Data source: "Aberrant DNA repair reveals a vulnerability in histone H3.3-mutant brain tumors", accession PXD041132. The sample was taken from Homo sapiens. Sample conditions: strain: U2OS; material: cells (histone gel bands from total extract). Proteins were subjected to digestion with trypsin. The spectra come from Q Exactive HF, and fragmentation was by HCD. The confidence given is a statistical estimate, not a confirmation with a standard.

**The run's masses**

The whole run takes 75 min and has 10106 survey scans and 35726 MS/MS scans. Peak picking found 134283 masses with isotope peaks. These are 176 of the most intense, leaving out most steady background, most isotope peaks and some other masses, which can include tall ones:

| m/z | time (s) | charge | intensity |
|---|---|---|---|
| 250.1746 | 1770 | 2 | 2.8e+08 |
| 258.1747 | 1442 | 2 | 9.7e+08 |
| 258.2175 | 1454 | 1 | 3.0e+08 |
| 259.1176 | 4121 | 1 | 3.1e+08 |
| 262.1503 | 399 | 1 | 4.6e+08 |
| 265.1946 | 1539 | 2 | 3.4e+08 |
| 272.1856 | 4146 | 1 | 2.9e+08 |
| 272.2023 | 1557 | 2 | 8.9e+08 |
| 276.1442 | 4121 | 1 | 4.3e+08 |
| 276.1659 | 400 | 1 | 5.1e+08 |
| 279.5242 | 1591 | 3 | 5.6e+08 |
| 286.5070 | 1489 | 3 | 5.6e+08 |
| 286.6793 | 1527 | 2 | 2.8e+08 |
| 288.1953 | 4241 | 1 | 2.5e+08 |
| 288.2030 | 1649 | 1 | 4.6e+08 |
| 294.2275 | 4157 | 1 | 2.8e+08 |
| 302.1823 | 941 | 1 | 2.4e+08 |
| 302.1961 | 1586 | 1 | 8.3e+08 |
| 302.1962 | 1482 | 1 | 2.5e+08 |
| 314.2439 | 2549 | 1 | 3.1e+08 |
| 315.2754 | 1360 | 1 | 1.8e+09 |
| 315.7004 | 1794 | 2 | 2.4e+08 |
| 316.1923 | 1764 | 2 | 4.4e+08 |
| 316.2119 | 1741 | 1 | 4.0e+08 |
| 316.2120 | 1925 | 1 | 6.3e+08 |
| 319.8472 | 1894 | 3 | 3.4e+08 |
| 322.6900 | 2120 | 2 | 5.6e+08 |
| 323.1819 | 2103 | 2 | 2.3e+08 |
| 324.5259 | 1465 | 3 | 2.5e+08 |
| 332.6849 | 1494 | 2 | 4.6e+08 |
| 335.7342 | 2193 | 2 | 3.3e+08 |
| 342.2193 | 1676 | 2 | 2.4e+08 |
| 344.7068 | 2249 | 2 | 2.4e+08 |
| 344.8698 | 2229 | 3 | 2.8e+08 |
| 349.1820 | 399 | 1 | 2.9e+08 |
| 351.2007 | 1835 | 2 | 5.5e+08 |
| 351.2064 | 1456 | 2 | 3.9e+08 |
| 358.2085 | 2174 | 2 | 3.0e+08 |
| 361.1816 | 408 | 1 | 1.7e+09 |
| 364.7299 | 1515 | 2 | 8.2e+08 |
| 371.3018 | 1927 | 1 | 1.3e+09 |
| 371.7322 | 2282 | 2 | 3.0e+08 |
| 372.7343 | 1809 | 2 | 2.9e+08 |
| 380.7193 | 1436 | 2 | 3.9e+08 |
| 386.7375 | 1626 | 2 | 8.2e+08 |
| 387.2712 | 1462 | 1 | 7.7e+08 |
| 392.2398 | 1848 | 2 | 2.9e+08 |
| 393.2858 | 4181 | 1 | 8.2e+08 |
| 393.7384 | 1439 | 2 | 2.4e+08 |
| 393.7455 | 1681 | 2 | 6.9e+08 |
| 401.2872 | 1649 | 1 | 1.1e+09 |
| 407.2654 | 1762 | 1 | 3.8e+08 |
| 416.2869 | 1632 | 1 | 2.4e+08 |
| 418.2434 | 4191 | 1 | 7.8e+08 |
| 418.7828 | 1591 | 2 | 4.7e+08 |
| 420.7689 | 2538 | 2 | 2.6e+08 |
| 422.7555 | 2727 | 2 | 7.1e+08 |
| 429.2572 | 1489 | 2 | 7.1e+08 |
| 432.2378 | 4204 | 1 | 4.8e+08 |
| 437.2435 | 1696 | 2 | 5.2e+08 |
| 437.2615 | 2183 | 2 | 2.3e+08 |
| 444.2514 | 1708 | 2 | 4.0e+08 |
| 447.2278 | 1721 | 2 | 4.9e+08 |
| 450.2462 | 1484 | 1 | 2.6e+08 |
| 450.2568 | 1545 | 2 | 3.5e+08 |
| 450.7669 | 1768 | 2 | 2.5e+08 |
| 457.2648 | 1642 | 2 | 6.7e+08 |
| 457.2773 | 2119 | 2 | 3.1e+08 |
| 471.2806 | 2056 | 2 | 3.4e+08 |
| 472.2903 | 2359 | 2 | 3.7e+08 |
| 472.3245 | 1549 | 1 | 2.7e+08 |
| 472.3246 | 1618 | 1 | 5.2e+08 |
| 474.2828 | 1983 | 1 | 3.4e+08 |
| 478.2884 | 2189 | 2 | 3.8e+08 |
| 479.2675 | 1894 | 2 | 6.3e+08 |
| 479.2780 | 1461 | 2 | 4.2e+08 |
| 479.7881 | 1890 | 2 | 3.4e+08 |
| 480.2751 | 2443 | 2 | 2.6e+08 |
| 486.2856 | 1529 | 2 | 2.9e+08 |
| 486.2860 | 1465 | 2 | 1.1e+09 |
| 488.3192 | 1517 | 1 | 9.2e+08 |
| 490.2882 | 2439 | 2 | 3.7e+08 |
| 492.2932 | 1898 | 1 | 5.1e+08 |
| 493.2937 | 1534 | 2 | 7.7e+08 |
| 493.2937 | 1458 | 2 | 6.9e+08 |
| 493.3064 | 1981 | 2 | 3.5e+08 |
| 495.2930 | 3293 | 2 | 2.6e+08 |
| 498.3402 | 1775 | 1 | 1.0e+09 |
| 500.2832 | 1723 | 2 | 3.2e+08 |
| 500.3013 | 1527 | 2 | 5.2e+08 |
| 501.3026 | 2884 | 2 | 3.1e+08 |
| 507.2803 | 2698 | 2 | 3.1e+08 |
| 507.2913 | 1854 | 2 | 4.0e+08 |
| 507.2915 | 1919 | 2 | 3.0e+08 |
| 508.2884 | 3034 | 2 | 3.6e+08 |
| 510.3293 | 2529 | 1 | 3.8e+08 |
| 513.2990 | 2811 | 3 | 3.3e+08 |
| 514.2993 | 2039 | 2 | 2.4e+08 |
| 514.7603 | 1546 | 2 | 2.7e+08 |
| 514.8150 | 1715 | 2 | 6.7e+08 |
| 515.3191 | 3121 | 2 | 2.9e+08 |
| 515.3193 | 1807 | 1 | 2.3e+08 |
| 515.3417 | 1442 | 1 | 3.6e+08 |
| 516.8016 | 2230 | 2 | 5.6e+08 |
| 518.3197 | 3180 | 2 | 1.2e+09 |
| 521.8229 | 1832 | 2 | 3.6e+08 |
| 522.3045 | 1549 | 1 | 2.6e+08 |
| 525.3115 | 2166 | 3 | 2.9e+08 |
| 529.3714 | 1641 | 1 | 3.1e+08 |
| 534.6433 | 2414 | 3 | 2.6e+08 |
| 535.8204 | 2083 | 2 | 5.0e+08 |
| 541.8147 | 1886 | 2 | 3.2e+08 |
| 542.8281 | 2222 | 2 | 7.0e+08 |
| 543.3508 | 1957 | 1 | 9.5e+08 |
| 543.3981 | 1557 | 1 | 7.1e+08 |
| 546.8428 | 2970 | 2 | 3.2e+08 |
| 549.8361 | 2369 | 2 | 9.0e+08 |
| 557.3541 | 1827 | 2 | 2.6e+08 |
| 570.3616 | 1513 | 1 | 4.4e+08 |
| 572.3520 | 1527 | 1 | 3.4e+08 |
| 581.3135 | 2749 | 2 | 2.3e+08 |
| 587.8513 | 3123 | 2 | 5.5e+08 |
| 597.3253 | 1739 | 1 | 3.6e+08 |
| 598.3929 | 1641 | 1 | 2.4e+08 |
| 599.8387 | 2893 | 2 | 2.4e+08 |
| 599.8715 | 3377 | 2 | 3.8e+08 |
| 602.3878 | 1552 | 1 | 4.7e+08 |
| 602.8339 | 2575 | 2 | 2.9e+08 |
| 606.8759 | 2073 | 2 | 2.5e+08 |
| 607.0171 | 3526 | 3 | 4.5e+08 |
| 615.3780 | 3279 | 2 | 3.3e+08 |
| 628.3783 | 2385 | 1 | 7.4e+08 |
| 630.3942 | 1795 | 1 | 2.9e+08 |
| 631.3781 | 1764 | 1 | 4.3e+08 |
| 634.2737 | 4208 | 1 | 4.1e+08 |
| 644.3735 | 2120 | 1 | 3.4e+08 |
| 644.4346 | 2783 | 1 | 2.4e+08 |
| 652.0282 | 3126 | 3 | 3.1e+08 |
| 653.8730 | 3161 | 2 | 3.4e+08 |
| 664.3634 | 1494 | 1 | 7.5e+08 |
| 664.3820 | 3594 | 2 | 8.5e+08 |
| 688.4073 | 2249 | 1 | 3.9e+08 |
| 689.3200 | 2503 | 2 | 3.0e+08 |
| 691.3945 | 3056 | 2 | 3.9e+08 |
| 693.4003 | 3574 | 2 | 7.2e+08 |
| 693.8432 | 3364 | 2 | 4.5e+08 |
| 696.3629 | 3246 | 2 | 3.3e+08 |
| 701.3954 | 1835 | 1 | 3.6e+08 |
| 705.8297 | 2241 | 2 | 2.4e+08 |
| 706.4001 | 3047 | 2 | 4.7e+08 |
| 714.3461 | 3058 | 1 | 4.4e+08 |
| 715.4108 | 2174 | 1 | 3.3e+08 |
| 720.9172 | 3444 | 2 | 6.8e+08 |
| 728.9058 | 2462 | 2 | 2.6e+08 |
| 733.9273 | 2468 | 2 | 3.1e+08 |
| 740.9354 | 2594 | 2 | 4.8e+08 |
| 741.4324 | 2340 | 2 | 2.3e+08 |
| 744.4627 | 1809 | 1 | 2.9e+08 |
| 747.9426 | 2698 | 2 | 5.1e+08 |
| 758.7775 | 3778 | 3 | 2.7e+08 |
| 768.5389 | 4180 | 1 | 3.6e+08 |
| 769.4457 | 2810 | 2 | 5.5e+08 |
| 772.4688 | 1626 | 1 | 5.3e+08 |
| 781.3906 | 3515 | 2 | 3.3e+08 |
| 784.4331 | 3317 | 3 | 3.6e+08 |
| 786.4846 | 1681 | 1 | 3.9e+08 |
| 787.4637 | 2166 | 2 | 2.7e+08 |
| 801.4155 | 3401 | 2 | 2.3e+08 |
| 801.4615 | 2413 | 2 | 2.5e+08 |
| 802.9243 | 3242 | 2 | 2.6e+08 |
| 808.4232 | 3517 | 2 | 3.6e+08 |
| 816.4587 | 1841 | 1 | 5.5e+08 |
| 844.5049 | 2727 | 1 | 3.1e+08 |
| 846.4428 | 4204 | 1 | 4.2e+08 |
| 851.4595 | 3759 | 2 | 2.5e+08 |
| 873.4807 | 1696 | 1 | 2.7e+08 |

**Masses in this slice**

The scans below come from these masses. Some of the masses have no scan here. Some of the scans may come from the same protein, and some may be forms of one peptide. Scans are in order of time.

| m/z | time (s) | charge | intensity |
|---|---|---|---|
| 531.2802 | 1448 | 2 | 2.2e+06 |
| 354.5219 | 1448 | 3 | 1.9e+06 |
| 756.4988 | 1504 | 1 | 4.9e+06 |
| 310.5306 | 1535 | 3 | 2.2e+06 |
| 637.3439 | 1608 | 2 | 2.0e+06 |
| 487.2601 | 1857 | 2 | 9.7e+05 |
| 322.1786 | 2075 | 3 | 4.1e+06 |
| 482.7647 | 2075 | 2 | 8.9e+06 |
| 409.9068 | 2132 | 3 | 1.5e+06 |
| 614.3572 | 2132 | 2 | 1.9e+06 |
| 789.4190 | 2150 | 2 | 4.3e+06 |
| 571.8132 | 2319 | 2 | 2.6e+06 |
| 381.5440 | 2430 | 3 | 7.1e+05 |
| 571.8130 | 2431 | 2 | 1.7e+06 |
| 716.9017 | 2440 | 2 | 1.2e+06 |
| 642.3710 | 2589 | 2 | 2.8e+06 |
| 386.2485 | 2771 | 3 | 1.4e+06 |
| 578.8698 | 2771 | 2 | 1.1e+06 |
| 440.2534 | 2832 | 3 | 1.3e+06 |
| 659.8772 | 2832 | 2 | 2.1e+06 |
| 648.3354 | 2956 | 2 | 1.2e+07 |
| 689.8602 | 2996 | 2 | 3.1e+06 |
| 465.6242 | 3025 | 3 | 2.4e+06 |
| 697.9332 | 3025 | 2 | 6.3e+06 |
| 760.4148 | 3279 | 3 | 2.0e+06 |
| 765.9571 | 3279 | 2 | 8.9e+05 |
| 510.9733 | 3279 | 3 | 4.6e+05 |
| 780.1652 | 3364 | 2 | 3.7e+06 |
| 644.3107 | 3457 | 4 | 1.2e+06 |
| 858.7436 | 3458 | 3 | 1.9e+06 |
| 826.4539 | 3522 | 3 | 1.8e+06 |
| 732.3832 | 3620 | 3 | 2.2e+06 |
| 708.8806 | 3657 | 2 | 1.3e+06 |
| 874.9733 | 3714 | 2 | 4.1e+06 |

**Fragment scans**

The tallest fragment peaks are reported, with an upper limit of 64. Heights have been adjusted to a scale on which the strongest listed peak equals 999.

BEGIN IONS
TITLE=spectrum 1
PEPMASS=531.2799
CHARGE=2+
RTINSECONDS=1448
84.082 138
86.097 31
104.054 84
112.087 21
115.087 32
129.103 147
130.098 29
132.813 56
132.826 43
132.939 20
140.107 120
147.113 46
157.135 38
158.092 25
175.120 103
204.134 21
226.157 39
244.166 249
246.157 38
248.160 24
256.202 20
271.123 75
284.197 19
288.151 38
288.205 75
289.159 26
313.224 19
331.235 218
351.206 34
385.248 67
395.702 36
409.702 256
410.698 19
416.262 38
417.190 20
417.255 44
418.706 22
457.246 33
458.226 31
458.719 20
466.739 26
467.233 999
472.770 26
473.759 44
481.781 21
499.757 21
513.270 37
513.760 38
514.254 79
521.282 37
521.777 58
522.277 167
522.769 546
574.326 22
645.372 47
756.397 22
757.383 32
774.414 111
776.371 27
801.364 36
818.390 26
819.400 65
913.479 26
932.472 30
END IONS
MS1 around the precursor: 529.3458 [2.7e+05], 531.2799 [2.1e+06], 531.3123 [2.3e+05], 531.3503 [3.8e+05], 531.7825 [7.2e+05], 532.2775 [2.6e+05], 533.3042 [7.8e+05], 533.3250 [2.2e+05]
First choice: MREASSRPK
Probability correct: 99%
Protein: Endophilin-A2 (SH3GL1, Q99961)
Labelled peaks: y1 147.11, y2 244.17, y5 574.33, y6 645.37, y7 774.41, b2 288.15, b3 417.19, b7 818.39, b7(2+) 409.70, b8(2+) 458.23, y1-H2O 129.10, y2-H2O 226.16, y7-H2O 756.40, y7-NH3 757.38, y8-NH3 913.48, y8-NH3(2+) 457.25, b2-NH3 271.12, b7-NH3 801.36, parent-H2O(2+) 522.28, parent-NH3(2+) 522.77, Imm-K-NH3 84.08, Imm-M 104.05, Imm-R-NH3 112.09

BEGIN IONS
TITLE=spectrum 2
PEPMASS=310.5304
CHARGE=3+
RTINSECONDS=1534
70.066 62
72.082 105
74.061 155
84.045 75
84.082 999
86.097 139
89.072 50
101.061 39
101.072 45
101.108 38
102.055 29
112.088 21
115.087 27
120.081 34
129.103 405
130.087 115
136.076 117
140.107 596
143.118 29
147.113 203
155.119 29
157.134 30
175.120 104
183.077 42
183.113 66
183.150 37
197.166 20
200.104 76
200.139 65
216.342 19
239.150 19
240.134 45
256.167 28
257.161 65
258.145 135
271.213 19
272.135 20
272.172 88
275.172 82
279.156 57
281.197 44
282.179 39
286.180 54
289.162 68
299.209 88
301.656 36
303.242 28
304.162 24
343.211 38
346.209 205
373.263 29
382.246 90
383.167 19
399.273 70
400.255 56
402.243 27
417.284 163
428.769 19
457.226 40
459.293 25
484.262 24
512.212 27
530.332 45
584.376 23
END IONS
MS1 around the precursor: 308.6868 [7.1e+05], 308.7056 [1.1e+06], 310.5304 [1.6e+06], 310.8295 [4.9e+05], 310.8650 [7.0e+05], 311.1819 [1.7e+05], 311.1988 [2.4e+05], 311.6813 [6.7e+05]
First choice: no reliable match

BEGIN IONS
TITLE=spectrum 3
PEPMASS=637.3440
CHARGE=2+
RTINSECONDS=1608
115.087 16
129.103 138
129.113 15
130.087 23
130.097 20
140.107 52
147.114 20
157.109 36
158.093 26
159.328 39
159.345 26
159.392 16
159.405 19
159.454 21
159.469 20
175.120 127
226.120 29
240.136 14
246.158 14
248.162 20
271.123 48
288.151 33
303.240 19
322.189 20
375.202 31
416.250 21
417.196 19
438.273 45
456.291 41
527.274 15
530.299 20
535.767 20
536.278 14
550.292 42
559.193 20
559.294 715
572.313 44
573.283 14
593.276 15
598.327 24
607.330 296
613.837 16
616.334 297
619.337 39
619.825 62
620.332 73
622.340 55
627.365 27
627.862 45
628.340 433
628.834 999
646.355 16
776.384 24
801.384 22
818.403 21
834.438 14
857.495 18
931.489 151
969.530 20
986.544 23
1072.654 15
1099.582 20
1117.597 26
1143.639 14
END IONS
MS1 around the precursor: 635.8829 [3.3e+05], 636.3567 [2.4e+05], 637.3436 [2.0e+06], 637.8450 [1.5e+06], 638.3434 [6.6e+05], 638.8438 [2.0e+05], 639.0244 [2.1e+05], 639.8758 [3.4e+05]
First choice: MREASSRPK[Propionyl]R
Probability correct: 35%
Runners-up: other (prob. 65%)
Protein: Endophilin-A2 (SH3GL1, Q99961), if the peptide is right
Labelled peaks: y1 175.12, y3 456.29, y7 857.50, y8 986.54, b2 288.15, b3 417.20, b7 818.40, b9 1099.58, b9(2+) 550.29, y1-H2O 157.11, y1-NH3 158.09, y8-NH3 969.53, b2-NH3 271.12, b7-NH3 801.38, parent-H2O(2+) 628.34, parent-NH3(2+) 628.83, Imm-R 129.11

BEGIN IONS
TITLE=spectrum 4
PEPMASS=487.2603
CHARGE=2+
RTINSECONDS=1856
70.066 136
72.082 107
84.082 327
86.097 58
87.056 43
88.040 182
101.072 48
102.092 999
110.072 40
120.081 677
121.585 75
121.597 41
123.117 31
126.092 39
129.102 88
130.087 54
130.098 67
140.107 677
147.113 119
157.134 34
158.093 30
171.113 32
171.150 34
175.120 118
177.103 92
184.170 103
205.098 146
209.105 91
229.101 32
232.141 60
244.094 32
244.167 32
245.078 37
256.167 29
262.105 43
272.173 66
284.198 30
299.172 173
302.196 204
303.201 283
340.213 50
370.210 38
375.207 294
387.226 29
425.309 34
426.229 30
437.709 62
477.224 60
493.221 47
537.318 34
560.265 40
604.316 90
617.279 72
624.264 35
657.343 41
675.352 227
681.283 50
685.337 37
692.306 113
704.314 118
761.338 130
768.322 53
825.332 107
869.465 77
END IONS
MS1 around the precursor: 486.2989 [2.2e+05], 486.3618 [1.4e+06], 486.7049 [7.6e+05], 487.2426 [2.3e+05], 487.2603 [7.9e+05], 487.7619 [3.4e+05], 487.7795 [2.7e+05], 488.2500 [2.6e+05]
First choice: NK[Propionyl]ATQPMK
Probability correct: 90%
Protein: Inactive C-alpha-formylglycine-generating enzyme 2 (SUMF2, Q8NBJ7)
Labelled peaks: y1 147.11, y3 375.21, y5 604.32, y6 675.35, b2 299.17, b3 370.21, y1-H2O 129.10, y1-NH3 130.09, y6-H2O 657.34, a1 87.06, Imm-P 70.07, Imm-K-NH3 84.08, Imm-Q 101.07

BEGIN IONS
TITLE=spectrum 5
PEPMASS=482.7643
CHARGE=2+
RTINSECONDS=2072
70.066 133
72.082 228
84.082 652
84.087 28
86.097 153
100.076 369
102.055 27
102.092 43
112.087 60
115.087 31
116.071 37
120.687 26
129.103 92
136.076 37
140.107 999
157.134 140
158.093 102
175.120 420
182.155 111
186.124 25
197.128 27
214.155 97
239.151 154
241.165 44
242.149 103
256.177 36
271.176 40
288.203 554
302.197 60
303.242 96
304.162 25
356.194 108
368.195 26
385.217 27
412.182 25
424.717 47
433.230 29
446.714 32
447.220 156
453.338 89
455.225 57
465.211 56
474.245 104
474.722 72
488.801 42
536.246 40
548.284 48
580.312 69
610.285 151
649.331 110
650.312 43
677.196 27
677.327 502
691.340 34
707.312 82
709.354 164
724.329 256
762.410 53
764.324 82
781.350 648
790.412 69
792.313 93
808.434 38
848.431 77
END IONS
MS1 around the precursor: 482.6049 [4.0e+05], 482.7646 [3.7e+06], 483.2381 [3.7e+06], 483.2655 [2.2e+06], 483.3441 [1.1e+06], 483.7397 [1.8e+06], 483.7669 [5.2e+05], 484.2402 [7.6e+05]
First choice: VREYELR
Probability correct: 99%
Protein: Large ribosomal subunit protein uL5 (RPL11, P62913)
Labelled peaks: y1 175.12, y2 288.20, y4 580.31, y5 709.35, y6(2+) 433.23, b2 256.18, b3 385.22, b4 548.28, b5 677.33, b6 790.41, y1-NH3 158.09, y2-NH3 271.18, y5-H2O 691.34, y6-NH3 848.43, y6-NH3(2+) 424.72, b2-NH3 239.15, b3-NH3 368.20, a5 649.33, Imm-V 72.08, Imm-L/I 86.10, Imm-E 102.06, Imm-R-NH3 112.09, Imm-Y 136.08

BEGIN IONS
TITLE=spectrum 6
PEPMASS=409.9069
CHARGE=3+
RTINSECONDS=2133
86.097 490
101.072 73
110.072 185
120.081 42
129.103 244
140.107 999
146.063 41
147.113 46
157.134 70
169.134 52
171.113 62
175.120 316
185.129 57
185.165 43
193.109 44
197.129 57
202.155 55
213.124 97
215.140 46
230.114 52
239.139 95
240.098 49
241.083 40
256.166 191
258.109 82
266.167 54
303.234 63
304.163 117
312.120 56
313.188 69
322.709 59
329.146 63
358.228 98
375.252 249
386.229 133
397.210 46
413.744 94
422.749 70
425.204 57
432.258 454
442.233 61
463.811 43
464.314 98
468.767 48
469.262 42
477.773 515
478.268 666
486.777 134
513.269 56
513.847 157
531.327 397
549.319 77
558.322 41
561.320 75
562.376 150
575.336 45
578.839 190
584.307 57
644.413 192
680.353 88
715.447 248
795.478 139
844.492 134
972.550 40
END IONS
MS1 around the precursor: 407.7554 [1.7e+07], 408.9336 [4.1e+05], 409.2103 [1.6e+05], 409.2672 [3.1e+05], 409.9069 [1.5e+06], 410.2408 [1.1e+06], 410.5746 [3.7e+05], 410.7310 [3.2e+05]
First choice: AK[Propionyl]QEALVKER
Probability correct: 90%
Protein: Protein FAM50A (FAM50A, Q14320)
Labelled peaks: y1 175.12, y2 304.16, y3 432.26, y4 531.33, y4(2+) 266.17, y5 644.41, y5(2+) 322.71, y6 715.45, y6(2+) 358.23, y7 844.49, y7(2+) 422.75, y8 972.55, y8(2+) 486.78, y9(2+) 578.84, y9(3+) 386.23, b2 256.17, b4 513.27, b5 584.31, y7-H2O(2+) 413.74, y8-H2O(2+) 477.77, y8-NH3(2+) 478.27, b2-NH3 239.14, AL-CO internal 157.13, AL internal 185.13, QE-CO internal 230.11, QE-H2O internal 240.10, QE internal 258.11, K[Propionyl]Q internal 313.19, QEA internal 329.15, K[Propionyl]QE internal 442.23, Imm-L/I 86.10, Imm-Q 101.07

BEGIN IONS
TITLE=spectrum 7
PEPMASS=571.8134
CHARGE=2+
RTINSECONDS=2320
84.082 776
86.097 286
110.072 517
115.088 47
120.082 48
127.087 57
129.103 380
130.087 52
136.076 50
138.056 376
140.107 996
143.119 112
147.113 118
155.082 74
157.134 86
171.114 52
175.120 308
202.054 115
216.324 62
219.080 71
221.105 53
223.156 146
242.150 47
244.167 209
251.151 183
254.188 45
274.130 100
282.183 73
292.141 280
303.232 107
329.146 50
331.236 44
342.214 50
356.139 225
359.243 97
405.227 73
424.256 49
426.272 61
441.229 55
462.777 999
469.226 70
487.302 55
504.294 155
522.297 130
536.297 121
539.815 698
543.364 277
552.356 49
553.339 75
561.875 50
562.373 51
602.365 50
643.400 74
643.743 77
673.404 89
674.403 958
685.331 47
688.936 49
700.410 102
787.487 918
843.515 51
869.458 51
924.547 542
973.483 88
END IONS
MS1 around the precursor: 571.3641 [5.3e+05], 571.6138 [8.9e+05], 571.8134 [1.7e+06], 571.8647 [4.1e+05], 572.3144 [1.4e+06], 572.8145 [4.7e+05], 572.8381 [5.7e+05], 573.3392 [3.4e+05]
First choice: AM[Oxidation]HLMK[Propionyl]K[Propionyl]R
Probability correct: 90%
Protein: Protein FAM50A (FAM50A, Q14320)
Labelled peaks: y1 175.12, y2 359.24, y3 543.36, y4 674.40, y5 787.49, y6 924.55, y6(2+) 462.78, y7(2+) 536.30, b2 219.08, b3 356.14, b4 469.23, y2-NH3 342.21, y7-CH4SO(2+) 504.29, b2-CH4SO 155.08, b3-CH4SO 292.14, b4-CH4SO 405.23, a4 441.23, parent-CH4SO(2+) 539.82, HL-CO internal 223.16, HL internal 251.15, Imm-L/I 86.10, Imm-H 110.07

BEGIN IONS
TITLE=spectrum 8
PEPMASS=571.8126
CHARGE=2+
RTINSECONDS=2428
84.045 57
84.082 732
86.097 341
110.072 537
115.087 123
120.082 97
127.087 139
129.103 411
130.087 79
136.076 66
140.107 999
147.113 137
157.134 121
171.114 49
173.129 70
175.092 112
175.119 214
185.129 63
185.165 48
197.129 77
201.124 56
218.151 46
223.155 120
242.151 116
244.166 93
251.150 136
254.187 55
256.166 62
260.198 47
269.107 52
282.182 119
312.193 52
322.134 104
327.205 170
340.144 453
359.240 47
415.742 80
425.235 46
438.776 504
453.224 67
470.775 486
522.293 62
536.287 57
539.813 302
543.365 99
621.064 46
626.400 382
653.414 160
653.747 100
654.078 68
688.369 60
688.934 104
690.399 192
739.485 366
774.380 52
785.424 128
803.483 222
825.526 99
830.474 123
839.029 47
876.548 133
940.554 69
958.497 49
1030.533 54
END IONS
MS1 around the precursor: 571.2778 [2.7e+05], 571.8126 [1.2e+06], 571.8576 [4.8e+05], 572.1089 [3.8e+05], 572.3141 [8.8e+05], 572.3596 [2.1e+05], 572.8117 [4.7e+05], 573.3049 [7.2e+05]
The same precursor as scan 7, but 2 min later. A modification may sit on another residue here, which would move the fragments between the two sites. Recurring here: scan 7's y1, y2 and y3.
First choice: AMHLM[Oxidation]K[Propionyl]K[Propionyl]R
Probability correct: 90%
Protein: Protein FAM50A (FAM50A, Q14320)
Labelled peaks: y1 175.12, y2 359.24, y3 543.37, y4 690.40, y5 803.48, y6 940.55, y6(2+) 470.78, b3 340.14, b4 453.22, y4-CH4SO 626.40, y5-CH4SO 739.49, y6-CH4SO 876.55, y6-CH4SO(2+) 438.78, b3-H2O 322.13, a2 175.09, a4 425.24, parent-CH4SO(2+) 539.81, Imm-L/I 86.10, Imm-H 110.07

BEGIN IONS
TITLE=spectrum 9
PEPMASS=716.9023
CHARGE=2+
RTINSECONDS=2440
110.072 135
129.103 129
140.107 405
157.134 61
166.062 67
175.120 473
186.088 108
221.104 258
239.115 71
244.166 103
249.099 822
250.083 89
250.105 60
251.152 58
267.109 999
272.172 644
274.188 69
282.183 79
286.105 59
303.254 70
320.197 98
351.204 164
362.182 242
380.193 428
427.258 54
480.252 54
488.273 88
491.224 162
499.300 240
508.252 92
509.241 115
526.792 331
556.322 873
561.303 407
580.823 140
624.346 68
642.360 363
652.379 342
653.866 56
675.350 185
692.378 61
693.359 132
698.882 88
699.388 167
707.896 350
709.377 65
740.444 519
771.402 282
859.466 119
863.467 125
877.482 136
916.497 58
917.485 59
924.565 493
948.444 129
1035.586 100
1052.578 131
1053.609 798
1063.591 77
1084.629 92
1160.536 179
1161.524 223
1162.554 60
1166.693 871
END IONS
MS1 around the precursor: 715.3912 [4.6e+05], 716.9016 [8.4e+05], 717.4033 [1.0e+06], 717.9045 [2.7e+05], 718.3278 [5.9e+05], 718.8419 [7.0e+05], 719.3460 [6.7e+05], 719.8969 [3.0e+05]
First choice: EHLEK[Propionyl]K[Propionyl]GPQVR
Probability correct: 90%
Protein: Keratin, type I cytoskeletal 18 (KRT18, P05783) (or a close relative)
Labelled peaks: y1 175.12, y2 274.19, y4 499.30, y5 556.32, y6 740.44, y7 924.57, y8 1053.61, y9 1166.69, y10(2+) 652.38, b2 267.11, b3 380.19, b4 509.24, b5 693.36, b6 877.48, b2-H2O 249.10, b3-H2O 362.18, b4-H2O 491.22, b5-H2O 675.35, b6-H2O 859.47, b7-H2O 916.50, a2 239.12, parent-H2O(2+) 707.90, HL internal 251.15, LEK[Propionyl] internal 427.26, Imm-H 110.07

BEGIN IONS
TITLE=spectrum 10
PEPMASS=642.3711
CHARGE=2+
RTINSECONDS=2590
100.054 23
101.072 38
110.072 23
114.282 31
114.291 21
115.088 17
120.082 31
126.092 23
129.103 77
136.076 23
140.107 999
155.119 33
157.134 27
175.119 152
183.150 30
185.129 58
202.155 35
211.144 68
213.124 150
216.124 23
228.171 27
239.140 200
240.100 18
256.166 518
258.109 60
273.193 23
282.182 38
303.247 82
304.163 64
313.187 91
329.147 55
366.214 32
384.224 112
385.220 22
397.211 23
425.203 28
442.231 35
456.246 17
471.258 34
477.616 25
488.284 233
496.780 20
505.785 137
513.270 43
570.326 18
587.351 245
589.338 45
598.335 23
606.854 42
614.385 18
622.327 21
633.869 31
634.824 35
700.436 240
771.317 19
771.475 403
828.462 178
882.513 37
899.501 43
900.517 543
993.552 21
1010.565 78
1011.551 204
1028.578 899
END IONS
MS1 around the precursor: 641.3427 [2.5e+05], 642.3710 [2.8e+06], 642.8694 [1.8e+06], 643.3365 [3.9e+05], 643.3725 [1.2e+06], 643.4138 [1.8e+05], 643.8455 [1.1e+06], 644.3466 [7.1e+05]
Against scan 6, the neutral mass is about 56.03 Da heavier. Recurring here: that scan's b2, b4, y1 and y2. Moved by the same mass: that scan's y3 to 488.28, y4 to 587.35, y5 to 700.44, y6 to 771.48, y7 to 900.52.
First choice: AK[Propionyl]QEALVK[Propionyl]ER
Probability correct: 90%
Protein: Protein FAM50A (FAM50A, Q14320)
Labelled peaks: y1 175.12, y2 304.16, y3 488.28, y4 587.35, y5 700.44, y6 771.48, y7 900.52, y8 1028.58, y9(2+) 606.85, b2 256.17, b3 384.22, b4 513.27, y3-NH3 471.26, y4-NH3 570.33, y7-H2O 882.51, y8-H2O 1010.57, y8-NH3 1011.55, y8-H2O(2+) 505.79, y9-NH3(2+) 598.34, b2-NH3 239.14, b3-H2O 366.21, a2 228.17, AL-CO internal 157.13, AL internal 185.13, QE-H2O internal 240.10, QE internal 258.11, K[Propionyl]Q internal 313.19, QEA internal 329.15, K[Propionyl]QE internal 442.23, Imm-Q 101.07

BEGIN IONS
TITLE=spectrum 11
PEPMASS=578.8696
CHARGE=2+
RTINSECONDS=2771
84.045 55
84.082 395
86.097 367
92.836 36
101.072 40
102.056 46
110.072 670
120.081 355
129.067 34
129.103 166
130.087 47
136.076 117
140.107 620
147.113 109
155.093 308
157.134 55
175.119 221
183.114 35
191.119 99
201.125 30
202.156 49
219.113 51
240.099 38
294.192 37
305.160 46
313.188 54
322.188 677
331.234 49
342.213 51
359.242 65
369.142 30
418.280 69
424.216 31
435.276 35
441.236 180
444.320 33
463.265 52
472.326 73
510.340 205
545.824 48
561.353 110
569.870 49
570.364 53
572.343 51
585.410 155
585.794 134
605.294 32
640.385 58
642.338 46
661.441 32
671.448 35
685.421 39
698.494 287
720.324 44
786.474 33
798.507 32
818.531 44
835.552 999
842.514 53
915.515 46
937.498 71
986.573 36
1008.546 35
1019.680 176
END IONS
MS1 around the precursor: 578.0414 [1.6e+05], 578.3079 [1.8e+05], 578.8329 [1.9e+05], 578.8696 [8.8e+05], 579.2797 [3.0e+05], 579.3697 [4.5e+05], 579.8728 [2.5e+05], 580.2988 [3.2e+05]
First choice: HK[Propionyl]HLLIK[Propionyl]R
Probability correct: 90%
Protein: Dynactin subunit 4 (DCTN4, Q9UJW0)
Labelled peaks: y1 175.12, y2 359.24, y3 472.33, y4 585.41, y5 698.49, y6 835.55, y6(2+) 418.28, y7 1019.68, y7(2+) 510.34, b2 322.19, b5 685.42, b6 798.51, y2-NH3 342.21, y6-NH3 818.53, b2-NH3 305.16, b3-H2O 441.24, a2 294.19, parent-H2O(2+) 569.87, K[Propionyl]HL internal 435.28, Imm-L/I 86.10, Imm-H 110.07

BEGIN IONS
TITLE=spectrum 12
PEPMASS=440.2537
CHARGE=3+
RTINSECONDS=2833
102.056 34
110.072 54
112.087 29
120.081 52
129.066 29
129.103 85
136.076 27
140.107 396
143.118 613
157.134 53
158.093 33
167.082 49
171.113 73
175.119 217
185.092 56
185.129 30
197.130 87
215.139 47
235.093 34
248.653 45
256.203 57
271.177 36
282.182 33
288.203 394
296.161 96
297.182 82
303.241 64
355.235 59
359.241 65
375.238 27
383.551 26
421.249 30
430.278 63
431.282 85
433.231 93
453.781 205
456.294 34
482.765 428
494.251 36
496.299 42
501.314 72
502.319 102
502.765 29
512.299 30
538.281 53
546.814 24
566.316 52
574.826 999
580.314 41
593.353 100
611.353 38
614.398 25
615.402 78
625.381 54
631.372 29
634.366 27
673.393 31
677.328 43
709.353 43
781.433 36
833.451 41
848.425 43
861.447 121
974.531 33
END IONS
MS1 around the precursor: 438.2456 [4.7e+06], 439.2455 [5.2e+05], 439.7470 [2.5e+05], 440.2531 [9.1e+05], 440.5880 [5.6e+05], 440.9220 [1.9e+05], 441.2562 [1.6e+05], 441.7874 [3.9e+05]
Relative to scan 5, this peptide measures about 354.23 Da heavier. The peaks in common include scan 5's y1, y2, y4, y5 and y6(2+).
First choice: GLK[Propionyl]VREYELR
Probability correct: 90%
Protein: Large ribosomal subunit protein uL5 (RPL11, P62913)
Labelled peaks: y1 175.12, y2 288.20, y4 580.31, y5 709.35, y6(2+) 433.23, y7(2+) 482.77, y8(2+) 574.83, y8(3+) 383.55, y9(2+) 631.37, y9(3+) 421.25, b2 171.11, b3 355.24, y1-NH3 158.09, y2-NH3 271.18, y6-NH3 848.43, y8-NH3(2+) 566.32, a2 143.12, Imm-E 102.06, Imm-R-NH3 112.09, Imm-Y 136.08

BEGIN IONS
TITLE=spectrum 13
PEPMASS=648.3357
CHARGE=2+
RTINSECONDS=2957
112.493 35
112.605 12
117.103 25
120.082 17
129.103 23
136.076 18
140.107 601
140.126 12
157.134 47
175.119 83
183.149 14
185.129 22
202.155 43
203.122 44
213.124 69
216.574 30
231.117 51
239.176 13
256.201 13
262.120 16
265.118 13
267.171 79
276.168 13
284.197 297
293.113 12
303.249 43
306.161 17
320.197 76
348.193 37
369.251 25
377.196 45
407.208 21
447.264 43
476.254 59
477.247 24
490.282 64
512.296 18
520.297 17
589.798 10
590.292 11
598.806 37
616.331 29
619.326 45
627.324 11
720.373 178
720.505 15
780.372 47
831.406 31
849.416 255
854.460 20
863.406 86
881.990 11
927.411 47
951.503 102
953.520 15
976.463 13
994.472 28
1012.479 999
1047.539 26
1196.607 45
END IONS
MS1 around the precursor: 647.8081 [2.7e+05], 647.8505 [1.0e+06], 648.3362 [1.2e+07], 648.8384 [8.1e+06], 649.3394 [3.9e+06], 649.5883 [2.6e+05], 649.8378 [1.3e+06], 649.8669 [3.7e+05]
First choice: VK[Propionyl]YETELAMR
Probability correct: 90%
Protein: Keratin, type I cytoskeletal 18 (KRT18, P05783) (or a close relative)
Labelled peaks: y1 175.12, y2 306.16, y3 377.20, y4 490.28, y5 619.33, y6 720.37, y7 849.42, y8 1012.48, y9 1196.61, y9(2+) 598.81, b2 284.20, b3 447.26, y7-H2O 831.41, y8-H2O 994.47, y9-H2O(2+) 589.80, y9-NH3(2+) 590.29, b2-NH3 267.17, a2 256.20, LA-CO internal 157.13, LA internal 185.13, YE-CO internal 265.12, YE internal 293.11, K[Propionyl]Y-CO internal 320.20, K[Propionyl]Y internal 348.19, Imm-Y 136.08

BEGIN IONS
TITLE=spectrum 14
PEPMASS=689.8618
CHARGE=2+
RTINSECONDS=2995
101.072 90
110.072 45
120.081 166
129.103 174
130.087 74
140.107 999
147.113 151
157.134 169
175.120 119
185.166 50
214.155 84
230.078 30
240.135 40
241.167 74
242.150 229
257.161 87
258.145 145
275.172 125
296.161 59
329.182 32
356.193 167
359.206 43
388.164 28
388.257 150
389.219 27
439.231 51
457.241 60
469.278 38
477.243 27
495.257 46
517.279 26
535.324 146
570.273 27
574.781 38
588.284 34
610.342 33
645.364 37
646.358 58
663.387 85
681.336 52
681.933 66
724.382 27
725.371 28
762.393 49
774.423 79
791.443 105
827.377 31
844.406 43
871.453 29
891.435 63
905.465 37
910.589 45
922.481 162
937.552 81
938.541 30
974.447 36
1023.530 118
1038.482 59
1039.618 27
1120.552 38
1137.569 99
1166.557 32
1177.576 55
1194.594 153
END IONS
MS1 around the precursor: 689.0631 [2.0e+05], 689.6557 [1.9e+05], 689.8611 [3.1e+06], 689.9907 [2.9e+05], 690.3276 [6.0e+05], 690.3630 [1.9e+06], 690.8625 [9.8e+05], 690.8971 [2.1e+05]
First choice: K[Propionyl]GNTMQQFLQK
Probability correct: 55%
Runners-up: [Propionyl]-KGNTMQQFLQK (prob. 35%)
These differ only in where the modification sits.
Protein: Protein FAM50A (FAM50A, Q14320)
Labelled peaks (best match): y1 147.11, y2 275.17, y3 388.26, y4 535.32, y5 663.39, y6 791.44, y7 922.48, y8 1023.53, y9 1137.57, y10 1194.59, b2 242.15, b3 356.19, b4 457.24, b5 588.28, b7 844.41, y1-H2O 129.10, y1-NH3 130.09, y2-H2O 257.16, y2-NH3 258.15, y5-NH3 646.36, y6-NH3 774.42, y9-NH3 1120.55, y10-NH3 1177.58, b4-H2O 439.23, b5-H2O 570.27, b7-NH3 827.38, b8-NH3 974.45, a1 157.13, a2 214.16, MQQ internal 388.16, QFL internal 389.22, QQFL internal 517.28, Imm-Q 101.07, Imm-F 120.08

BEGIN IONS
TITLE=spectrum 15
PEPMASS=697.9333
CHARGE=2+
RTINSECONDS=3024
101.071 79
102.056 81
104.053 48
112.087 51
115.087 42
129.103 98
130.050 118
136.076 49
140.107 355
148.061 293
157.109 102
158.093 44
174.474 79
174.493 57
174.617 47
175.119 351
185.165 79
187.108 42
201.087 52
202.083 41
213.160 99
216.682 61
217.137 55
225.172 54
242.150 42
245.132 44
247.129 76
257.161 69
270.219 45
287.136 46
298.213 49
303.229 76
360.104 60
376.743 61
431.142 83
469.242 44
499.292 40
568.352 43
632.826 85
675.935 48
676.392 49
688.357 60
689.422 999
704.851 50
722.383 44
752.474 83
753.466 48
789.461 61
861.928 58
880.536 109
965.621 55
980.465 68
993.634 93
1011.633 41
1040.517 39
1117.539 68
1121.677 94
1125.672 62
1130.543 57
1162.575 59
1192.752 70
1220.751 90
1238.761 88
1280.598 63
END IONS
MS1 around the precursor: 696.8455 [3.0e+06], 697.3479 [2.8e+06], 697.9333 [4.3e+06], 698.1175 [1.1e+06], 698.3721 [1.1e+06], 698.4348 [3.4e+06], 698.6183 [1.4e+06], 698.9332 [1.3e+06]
First choice: RINALK[Propionyl]QLQVR
Probability correct: 90%
Protein: Nucleosome assembly protein 1-like 4 (NAP1L4, Q99733)
Labelled peaks: y1 175.12, y8 1011.63, y9 1125.67, y10 1238.76, b5 568.35, b6 752.47, b6(2+) 376.74, b7 880.54, b8 993.63, b9 1121.68, b10 1220.75, y1-H2O 157.11, y1-NH3 158.09, y2-NH3 257.16, a8 965.62, a10 1192.75, parent-NH3(2+) 689.42, Imm-Q 101.07, Imm-R-NH3 112.09

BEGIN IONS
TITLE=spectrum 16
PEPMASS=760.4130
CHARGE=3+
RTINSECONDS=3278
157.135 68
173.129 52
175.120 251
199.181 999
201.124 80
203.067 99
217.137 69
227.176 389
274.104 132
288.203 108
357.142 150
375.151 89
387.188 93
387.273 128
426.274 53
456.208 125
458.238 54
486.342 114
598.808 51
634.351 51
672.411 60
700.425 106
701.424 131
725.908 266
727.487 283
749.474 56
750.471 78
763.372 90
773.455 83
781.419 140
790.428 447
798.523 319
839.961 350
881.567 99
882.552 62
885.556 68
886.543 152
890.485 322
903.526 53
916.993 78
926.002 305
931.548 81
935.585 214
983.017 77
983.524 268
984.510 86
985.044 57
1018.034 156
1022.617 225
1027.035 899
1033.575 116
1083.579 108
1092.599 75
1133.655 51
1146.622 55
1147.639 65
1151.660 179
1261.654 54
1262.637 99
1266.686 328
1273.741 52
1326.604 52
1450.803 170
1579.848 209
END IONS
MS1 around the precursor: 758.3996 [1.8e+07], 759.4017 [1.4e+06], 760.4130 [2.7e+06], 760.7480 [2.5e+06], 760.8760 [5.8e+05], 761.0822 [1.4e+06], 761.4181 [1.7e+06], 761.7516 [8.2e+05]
First choice: LLSDATVEK[Propionyl]DESHAGK[Propionyl]VVLR
Probability correct: 90%
Protein: Protein FAM50A (FAM50A, Q14320)
Labelled peaks: y1 175.12, y2 288.20, y3 387.27, y4 486.34, y6 727.49, y7 798.52, y8 935.59, y9 1022.62, y10 1151.66, y11 1266.69, y12 1450.80, y12(2+) 725.91, y13 1579.85, y13(2+) 790.43, y14(2+) 839.96, y15(2+) 890.49, y16(2+) 926.00, y17(2+) 983.52, y18(2+) 1027.04, y19(2+) 1083.58, b2 227.18, y10-H2O 1133.66, y13-H2O(2+) 781.42, y16-H2O(2+) 916.99, y18-H2O(2+) 1018.03, a2 199.18, LS-CO internal 173.13, LS internal 201.12, SD internal 203.07, SDA internal 274.10, SDAT internal 375.15, LSDA internal 387.19

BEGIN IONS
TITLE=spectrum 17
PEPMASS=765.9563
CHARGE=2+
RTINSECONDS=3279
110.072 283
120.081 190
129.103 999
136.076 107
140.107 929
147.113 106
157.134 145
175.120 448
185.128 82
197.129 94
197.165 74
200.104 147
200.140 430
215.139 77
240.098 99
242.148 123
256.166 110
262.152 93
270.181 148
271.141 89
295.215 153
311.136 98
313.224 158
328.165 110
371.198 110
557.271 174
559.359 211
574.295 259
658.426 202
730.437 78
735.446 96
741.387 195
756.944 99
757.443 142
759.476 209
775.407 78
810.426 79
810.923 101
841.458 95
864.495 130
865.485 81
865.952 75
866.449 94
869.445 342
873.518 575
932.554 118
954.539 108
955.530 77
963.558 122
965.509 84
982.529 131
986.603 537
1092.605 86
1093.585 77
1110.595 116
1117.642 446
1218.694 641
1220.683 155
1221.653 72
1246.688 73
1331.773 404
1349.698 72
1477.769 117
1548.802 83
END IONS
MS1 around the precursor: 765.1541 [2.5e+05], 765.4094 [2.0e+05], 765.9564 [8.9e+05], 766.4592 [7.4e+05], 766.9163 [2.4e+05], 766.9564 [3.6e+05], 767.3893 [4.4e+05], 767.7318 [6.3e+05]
First choice: AKLTMLNTVSK[Propionyl]IR
Probability correct: 90%
Protein: Endophilin-A2 (SH3GL1, Q99961)
Labelled peaks: y1 175.12, y4 559.36, y5 658.43, y6 759.48, y7 873.52, y8 986.60, y9 1117.64, y10 1218.69, y11 1331.77, y12(2+) 730.44, b2 200.14, b3 313.22, b3-H2O 295.22, b9-H2O 954.54, b9-NH3 955.53, parent-NH3(2+) 757.44, LT-H2O internal 197.13, LT internal 215.14

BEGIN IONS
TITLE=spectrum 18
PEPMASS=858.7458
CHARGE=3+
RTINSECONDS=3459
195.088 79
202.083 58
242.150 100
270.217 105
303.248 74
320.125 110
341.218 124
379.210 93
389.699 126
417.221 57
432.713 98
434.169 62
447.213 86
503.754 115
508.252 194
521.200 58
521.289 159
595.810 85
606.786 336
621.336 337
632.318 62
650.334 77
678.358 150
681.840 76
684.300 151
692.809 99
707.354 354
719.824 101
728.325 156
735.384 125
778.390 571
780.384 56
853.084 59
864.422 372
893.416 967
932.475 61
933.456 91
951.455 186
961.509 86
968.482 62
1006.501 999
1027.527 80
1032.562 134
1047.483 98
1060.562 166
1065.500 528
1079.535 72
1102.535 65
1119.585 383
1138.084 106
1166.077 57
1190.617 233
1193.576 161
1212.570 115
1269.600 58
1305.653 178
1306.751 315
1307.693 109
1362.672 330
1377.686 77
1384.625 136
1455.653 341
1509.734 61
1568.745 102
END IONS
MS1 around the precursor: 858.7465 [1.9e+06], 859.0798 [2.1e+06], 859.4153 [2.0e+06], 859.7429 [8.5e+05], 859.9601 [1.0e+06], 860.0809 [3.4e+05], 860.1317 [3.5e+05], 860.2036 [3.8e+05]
First choice: HGK[Propionyl]ELGGESNFGDALLDAGESMKR
Probability correct: 90%
Protein: Endophilin-A2 (SH3GL1, Q99961)
Labelled peaks: y4 521.29, y5 650.33, y6 707.35, y7 778.39, y7(2+) 389.70, y8 893.42, y8(2+) 447.21, y9 1006.50, y9(2+) 503.75, y10 1119.59, y11 1190.62, y11(2+) 595.81, y12 1305.65, y13 1362.67, y13(2+) 681.84, y14 1509.73, b2 195.09, b3 379.21, b4 508.25, b5 621.34, b6 678.36, b7 735.38, b8 864.42, b8(2+) 432.71, b9 951.46, b10 1065.50, b11 1212.57, b11(2+) 606.79, b12 1269.60, b13 1384.63, b13(2+) 692.81, b14 1455.65, b14(2+) 728.33, b15 1568.75, y5-H2O 632.32, b10-H2O 1047.48, b13-NH3(2+) 684.30, b14-NH3(2+) 719.82, SN internal 202.08, GK[Propionyl] internal 242.15, FGD internal 320.13, NFGD internal 434.17

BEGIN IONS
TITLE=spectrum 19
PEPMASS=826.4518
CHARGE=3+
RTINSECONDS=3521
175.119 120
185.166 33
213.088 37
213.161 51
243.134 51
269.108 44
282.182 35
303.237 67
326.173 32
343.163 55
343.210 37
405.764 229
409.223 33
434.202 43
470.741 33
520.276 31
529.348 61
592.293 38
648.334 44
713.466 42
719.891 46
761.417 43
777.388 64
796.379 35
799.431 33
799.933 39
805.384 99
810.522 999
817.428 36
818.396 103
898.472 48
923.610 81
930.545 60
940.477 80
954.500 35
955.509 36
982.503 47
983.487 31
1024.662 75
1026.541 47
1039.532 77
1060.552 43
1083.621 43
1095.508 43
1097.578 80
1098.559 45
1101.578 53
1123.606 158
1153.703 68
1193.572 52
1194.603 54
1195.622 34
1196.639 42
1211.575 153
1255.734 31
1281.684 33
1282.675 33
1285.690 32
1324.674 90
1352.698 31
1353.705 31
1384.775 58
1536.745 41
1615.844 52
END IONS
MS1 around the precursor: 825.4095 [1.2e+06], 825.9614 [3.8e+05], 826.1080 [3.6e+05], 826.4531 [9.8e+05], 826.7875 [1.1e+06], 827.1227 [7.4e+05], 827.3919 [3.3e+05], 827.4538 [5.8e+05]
First choice: LDNVPHTPSSYIETLPK[Propionyl]AVK[Propionyl]R
Probability correct: 90%
Protein: Nucleosome assembly protein 1-like 4 (NAP1L4, Q99733)
Labelled peaks: y1 175.12, y4 529.35, y5 713.47, y6 810.52, y6(2+) 405.76, y7 923.61, y8 1024.66, y9 1153.70, b3 343.16, b7 777.39, b11 1211.58, b12 1324.67, b11-H2O 1193.57, b14-H2O 1536.75, IE internal 243.13, PK[Propionyl] internal 282.18

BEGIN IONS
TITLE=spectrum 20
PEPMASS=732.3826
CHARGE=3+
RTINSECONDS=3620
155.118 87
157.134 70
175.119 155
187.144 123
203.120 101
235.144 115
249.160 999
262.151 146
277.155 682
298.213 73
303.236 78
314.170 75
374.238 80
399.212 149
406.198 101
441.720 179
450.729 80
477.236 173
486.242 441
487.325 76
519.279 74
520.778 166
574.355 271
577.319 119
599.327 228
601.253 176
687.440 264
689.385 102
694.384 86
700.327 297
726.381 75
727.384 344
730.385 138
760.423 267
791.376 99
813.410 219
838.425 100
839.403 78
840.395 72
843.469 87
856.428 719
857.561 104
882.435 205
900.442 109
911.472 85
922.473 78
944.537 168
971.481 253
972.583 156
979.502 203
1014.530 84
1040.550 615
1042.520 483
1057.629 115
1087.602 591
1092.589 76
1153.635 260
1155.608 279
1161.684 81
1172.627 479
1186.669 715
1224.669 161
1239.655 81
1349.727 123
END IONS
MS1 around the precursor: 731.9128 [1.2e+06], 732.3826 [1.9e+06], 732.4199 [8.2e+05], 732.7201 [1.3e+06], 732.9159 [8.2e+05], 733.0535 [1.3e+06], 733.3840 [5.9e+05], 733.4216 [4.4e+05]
First choice: DRDVDVLSAALK[Propionyl]EQLSHSR
Probability correct: 90%
Protein: Mitochondrial potassium channel (CCDC51, Q96ER9)
Labelled peaks: y1 175.12, y2 262.15, y3 399.21, y4 486.24, y5 599.33, y6 727.38, y7 856.43, y8 1040.55, y8(2+) 520.78, y9 1153.64, y9(2+) 577.32, y10 1224.67, b5 601.25, b6 700.33, b7 813.41, b8 900.44, b8(2+) 450.73, b9 971.48, b10 1042.52, b11 1155.61, y7-H2O 838.43, y7-NH3 839.40, b8-H2O 882.44, b8-H2O(2+) 441.72, b9-H2O(2+) 477.24, parent-H2O(3+) 726.38, LK[Propionyl] internal 298.21, K[Propionyl]E internal 314.17

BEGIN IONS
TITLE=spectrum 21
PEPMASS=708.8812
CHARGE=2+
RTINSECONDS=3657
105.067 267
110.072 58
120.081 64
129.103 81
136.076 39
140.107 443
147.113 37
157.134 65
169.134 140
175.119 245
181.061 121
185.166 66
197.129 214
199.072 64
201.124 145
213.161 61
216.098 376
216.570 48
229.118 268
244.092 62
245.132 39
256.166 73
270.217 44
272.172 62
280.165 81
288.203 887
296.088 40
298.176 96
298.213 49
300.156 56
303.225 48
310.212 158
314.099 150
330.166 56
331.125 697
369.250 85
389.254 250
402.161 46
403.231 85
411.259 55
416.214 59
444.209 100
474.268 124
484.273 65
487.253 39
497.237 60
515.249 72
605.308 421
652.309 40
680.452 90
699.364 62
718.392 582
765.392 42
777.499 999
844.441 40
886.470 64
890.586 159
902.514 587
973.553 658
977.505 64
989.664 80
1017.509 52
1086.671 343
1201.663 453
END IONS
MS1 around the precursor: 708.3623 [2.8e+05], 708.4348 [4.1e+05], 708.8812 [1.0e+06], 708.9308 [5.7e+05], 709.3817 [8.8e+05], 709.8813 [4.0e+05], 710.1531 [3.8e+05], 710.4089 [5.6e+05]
First choice: SQDLAK[Propionyl]IMADIR
Probability correct: 90%
Protein: Keratin, type I cytoskeletal 18 (KRT18, P05783) (or a close relative)
Labelled peaks: y1 175.12, y2 288.20, y3 403.23, y4 474.27, y5 605.31, y6 718.39, y7 902.51, y8 973.55, y10 1201.66, b2 216.10, b3 331.13, b4 444.21, b5 515.25, b6 699.36, b2-NH3 199.07, b3-NH3 314.10, b5-H2O 497.24, a4 416.21, a5 487.25, DL-CO internal 201.12, DL internal 229.12, QD internal 244.09, IM internal 245.13, AK[Propionyl] internal 256.17, K[Propionyl]I-CO internal 270.22, K[Propionyl]I internal 298.21, DLA internal 300.16, LAK[Propionyl] internal 369.25

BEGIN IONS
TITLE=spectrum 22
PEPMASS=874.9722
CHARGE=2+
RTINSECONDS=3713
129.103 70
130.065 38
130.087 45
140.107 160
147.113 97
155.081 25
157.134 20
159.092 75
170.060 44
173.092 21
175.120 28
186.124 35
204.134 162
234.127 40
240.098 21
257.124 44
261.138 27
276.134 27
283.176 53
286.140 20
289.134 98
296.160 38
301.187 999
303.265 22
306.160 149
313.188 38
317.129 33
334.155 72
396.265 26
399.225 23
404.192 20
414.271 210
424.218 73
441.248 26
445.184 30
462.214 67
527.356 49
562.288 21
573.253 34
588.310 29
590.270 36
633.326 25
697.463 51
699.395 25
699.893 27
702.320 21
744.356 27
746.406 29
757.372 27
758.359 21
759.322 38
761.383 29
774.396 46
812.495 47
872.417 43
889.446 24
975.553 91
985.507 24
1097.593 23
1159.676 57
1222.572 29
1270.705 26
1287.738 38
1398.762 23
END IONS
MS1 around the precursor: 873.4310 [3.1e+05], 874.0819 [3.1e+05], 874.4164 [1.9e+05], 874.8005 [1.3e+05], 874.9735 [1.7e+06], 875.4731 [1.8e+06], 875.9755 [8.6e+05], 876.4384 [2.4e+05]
First choice: WFQQK[Propionyl]YDGIILPGK
Probability correct: 90%
Protein: Large ribosomal subunit protein uL5 (RPL11, P62913)
Labelled peaks: y1 147.11, y2 204.13, y3 301.19, y4 414.27, y5 527.36, y7 697.46, y8 812.50, y9 975.55, y10 1159.68, y11 1287.74, b2 334.16, b3 462.21, b4 590.27, b5 774.40, y1-H2O 129.10, y1-NH3 130.09, y2-H2O 186.12, y3-H2O 283.18, y11-NH3 1270.71, y12-NH3 1398.76, y12-H2O(2+) 699.40, b3-NH3 445.18, b5-NH3 757.37, a2 306.16, PG internal 155.08, QQ internal 257.12, FQ internal 276.13, DGI internal 286.14, QK[Propionyl] internal 313.19, DGII internal 399.23, FQQ internal 404.19, QQK[Propionyl] internal 441.25, Imm-W 159.09, y12-H2O(2+)+i 699.89

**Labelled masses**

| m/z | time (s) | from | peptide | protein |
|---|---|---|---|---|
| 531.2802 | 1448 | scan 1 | MREASSRPK | SH3GL1 |
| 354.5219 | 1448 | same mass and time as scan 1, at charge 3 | MREASSRPK | SH3GL1 |
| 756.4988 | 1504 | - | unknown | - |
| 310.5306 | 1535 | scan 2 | unknown | - |
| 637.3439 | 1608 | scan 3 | MREASSRPK[Propionyl]R (only a guess) | SH3GL1, if the peptide is right |
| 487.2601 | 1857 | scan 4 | NK[Propionyl]ATQPMK | SUMF2 |
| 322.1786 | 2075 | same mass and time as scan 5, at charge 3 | VREYELR | RPL11 |
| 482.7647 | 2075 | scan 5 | VREYELR | RPL11 |
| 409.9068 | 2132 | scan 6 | AK[Propionyl]QEALVKER | FAM50A |
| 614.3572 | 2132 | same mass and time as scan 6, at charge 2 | AK[Propionyl]QEALVKER | FAM50A |
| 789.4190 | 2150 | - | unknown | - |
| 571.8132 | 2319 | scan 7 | AM[Oxidation]HLMK[Propionyl]K[Propionyl]R | FAM50A |
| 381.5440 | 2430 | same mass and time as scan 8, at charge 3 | AMHLM[Oxidation]K[Propionyl]K[Propionyl]R | FAM50A |
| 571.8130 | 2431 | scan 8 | AMHLM[Oxidation]K[Propionyl]K[Propionyl]R | FAM50A |
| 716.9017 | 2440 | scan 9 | EHLEK[Propionyl]K[Propionyl]GPQVR | KRT18 (or a close relative) |
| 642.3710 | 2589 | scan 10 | AK[Propionyl]QEALVK[Propionyl]ER | FAM50A |
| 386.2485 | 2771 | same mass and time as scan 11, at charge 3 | HK[Propionyl]HLLIK[Propionyl]R | DCTN4 |
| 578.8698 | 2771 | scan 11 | HK[Propionyl]HLLIK[Propionyl]R | DCTN4 |
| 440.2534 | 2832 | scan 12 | GLK[Propionyl]VREYELR | RPL11 |
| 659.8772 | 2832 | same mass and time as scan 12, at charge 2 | GLK[Propionyl]VREYELR | RPL11 |
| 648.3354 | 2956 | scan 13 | VK[Propionyl]YETELAMR | KRT18 (or a close relative) |
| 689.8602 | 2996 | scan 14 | K[Propionyl]GNTMQQFLQK (site uncertain) | FAM50A |
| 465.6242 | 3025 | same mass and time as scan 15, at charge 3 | RINALK[Propionyl]QLQVR | NAP1L4 |
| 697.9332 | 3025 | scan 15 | RINALK[Propionyl]QLQVR | NAP1L4 |
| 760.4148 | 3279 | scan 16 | LLSDATVEK[Propionyl]DESHAGK[Propionyl]VVLR | FAM50A |
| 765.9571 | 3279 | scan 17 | AKLTMLNTVSK[Propionyl]IR | SH3GL1 |
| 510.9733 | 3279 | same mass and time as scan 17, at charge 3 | AKLTMLNTVSK[Propionyl]IR | SH3GL1 |
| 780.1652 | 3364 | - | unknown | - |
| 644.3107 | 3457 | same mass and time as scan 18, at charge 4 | HGK[Propionyl]ELGGESNFGDALLDAGESMKR | SH3GL1 |
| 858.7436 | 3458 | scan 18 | HGK[Propionyl]ELGGESNFGDALLDAGESMKR | SH3GL1 |
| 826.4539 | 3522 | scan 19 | LDNVPHTPSSYIETLPK[Propionyl]AVK[Propionyl]R | NAP1L4 |
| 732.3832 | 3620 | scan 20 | DRDVDVLSAALK[Propionyl]EQLSHSR | CCDC51 |
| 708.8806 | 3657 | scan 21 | SQDLAK[Propionyl]IMADIR | KRT18 (or a close relative) |
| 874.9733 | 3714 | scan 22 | WFQQK[Propionyl]YDGIILPGK | RPL11 |

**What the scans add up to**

- Scans 1, 17 and 18: 3 peptides of Endophilin-A2 (SH3GL1, Q99961). These scans cover residues 66-78, 100-123 and 244-252 of its 368 residues. Scan 3 may belong here too.
- Scans 5, 12 and 22: 3 peptides of Large ribosomal subunit protein uL5 (RPL11, P62913). These scans cover residues 86-95 and 165-178 of its 178 residues.
- Scans 6, 7, 8, 10, 14 and 16: 4 peptides of Protein FAM50A (FAM50A, Q14320). These scans cover residues 14-21, 75-84, 219-229 and 290-309 of its 339 residues.
- Scans 9, 13 and 21: 3 peptides of Keratin, type I cytoskeletal 18 (KRT18, P05783). These scans cover residues 114-124, 166-175 and 242-253 of its 430 residues.
- Scans 15 and 19: 2 peptides of Nucleosome assembly protein 1-like 4 (NAP1L4, Q99733). These scans cover residues 45-76 of its 375 residues.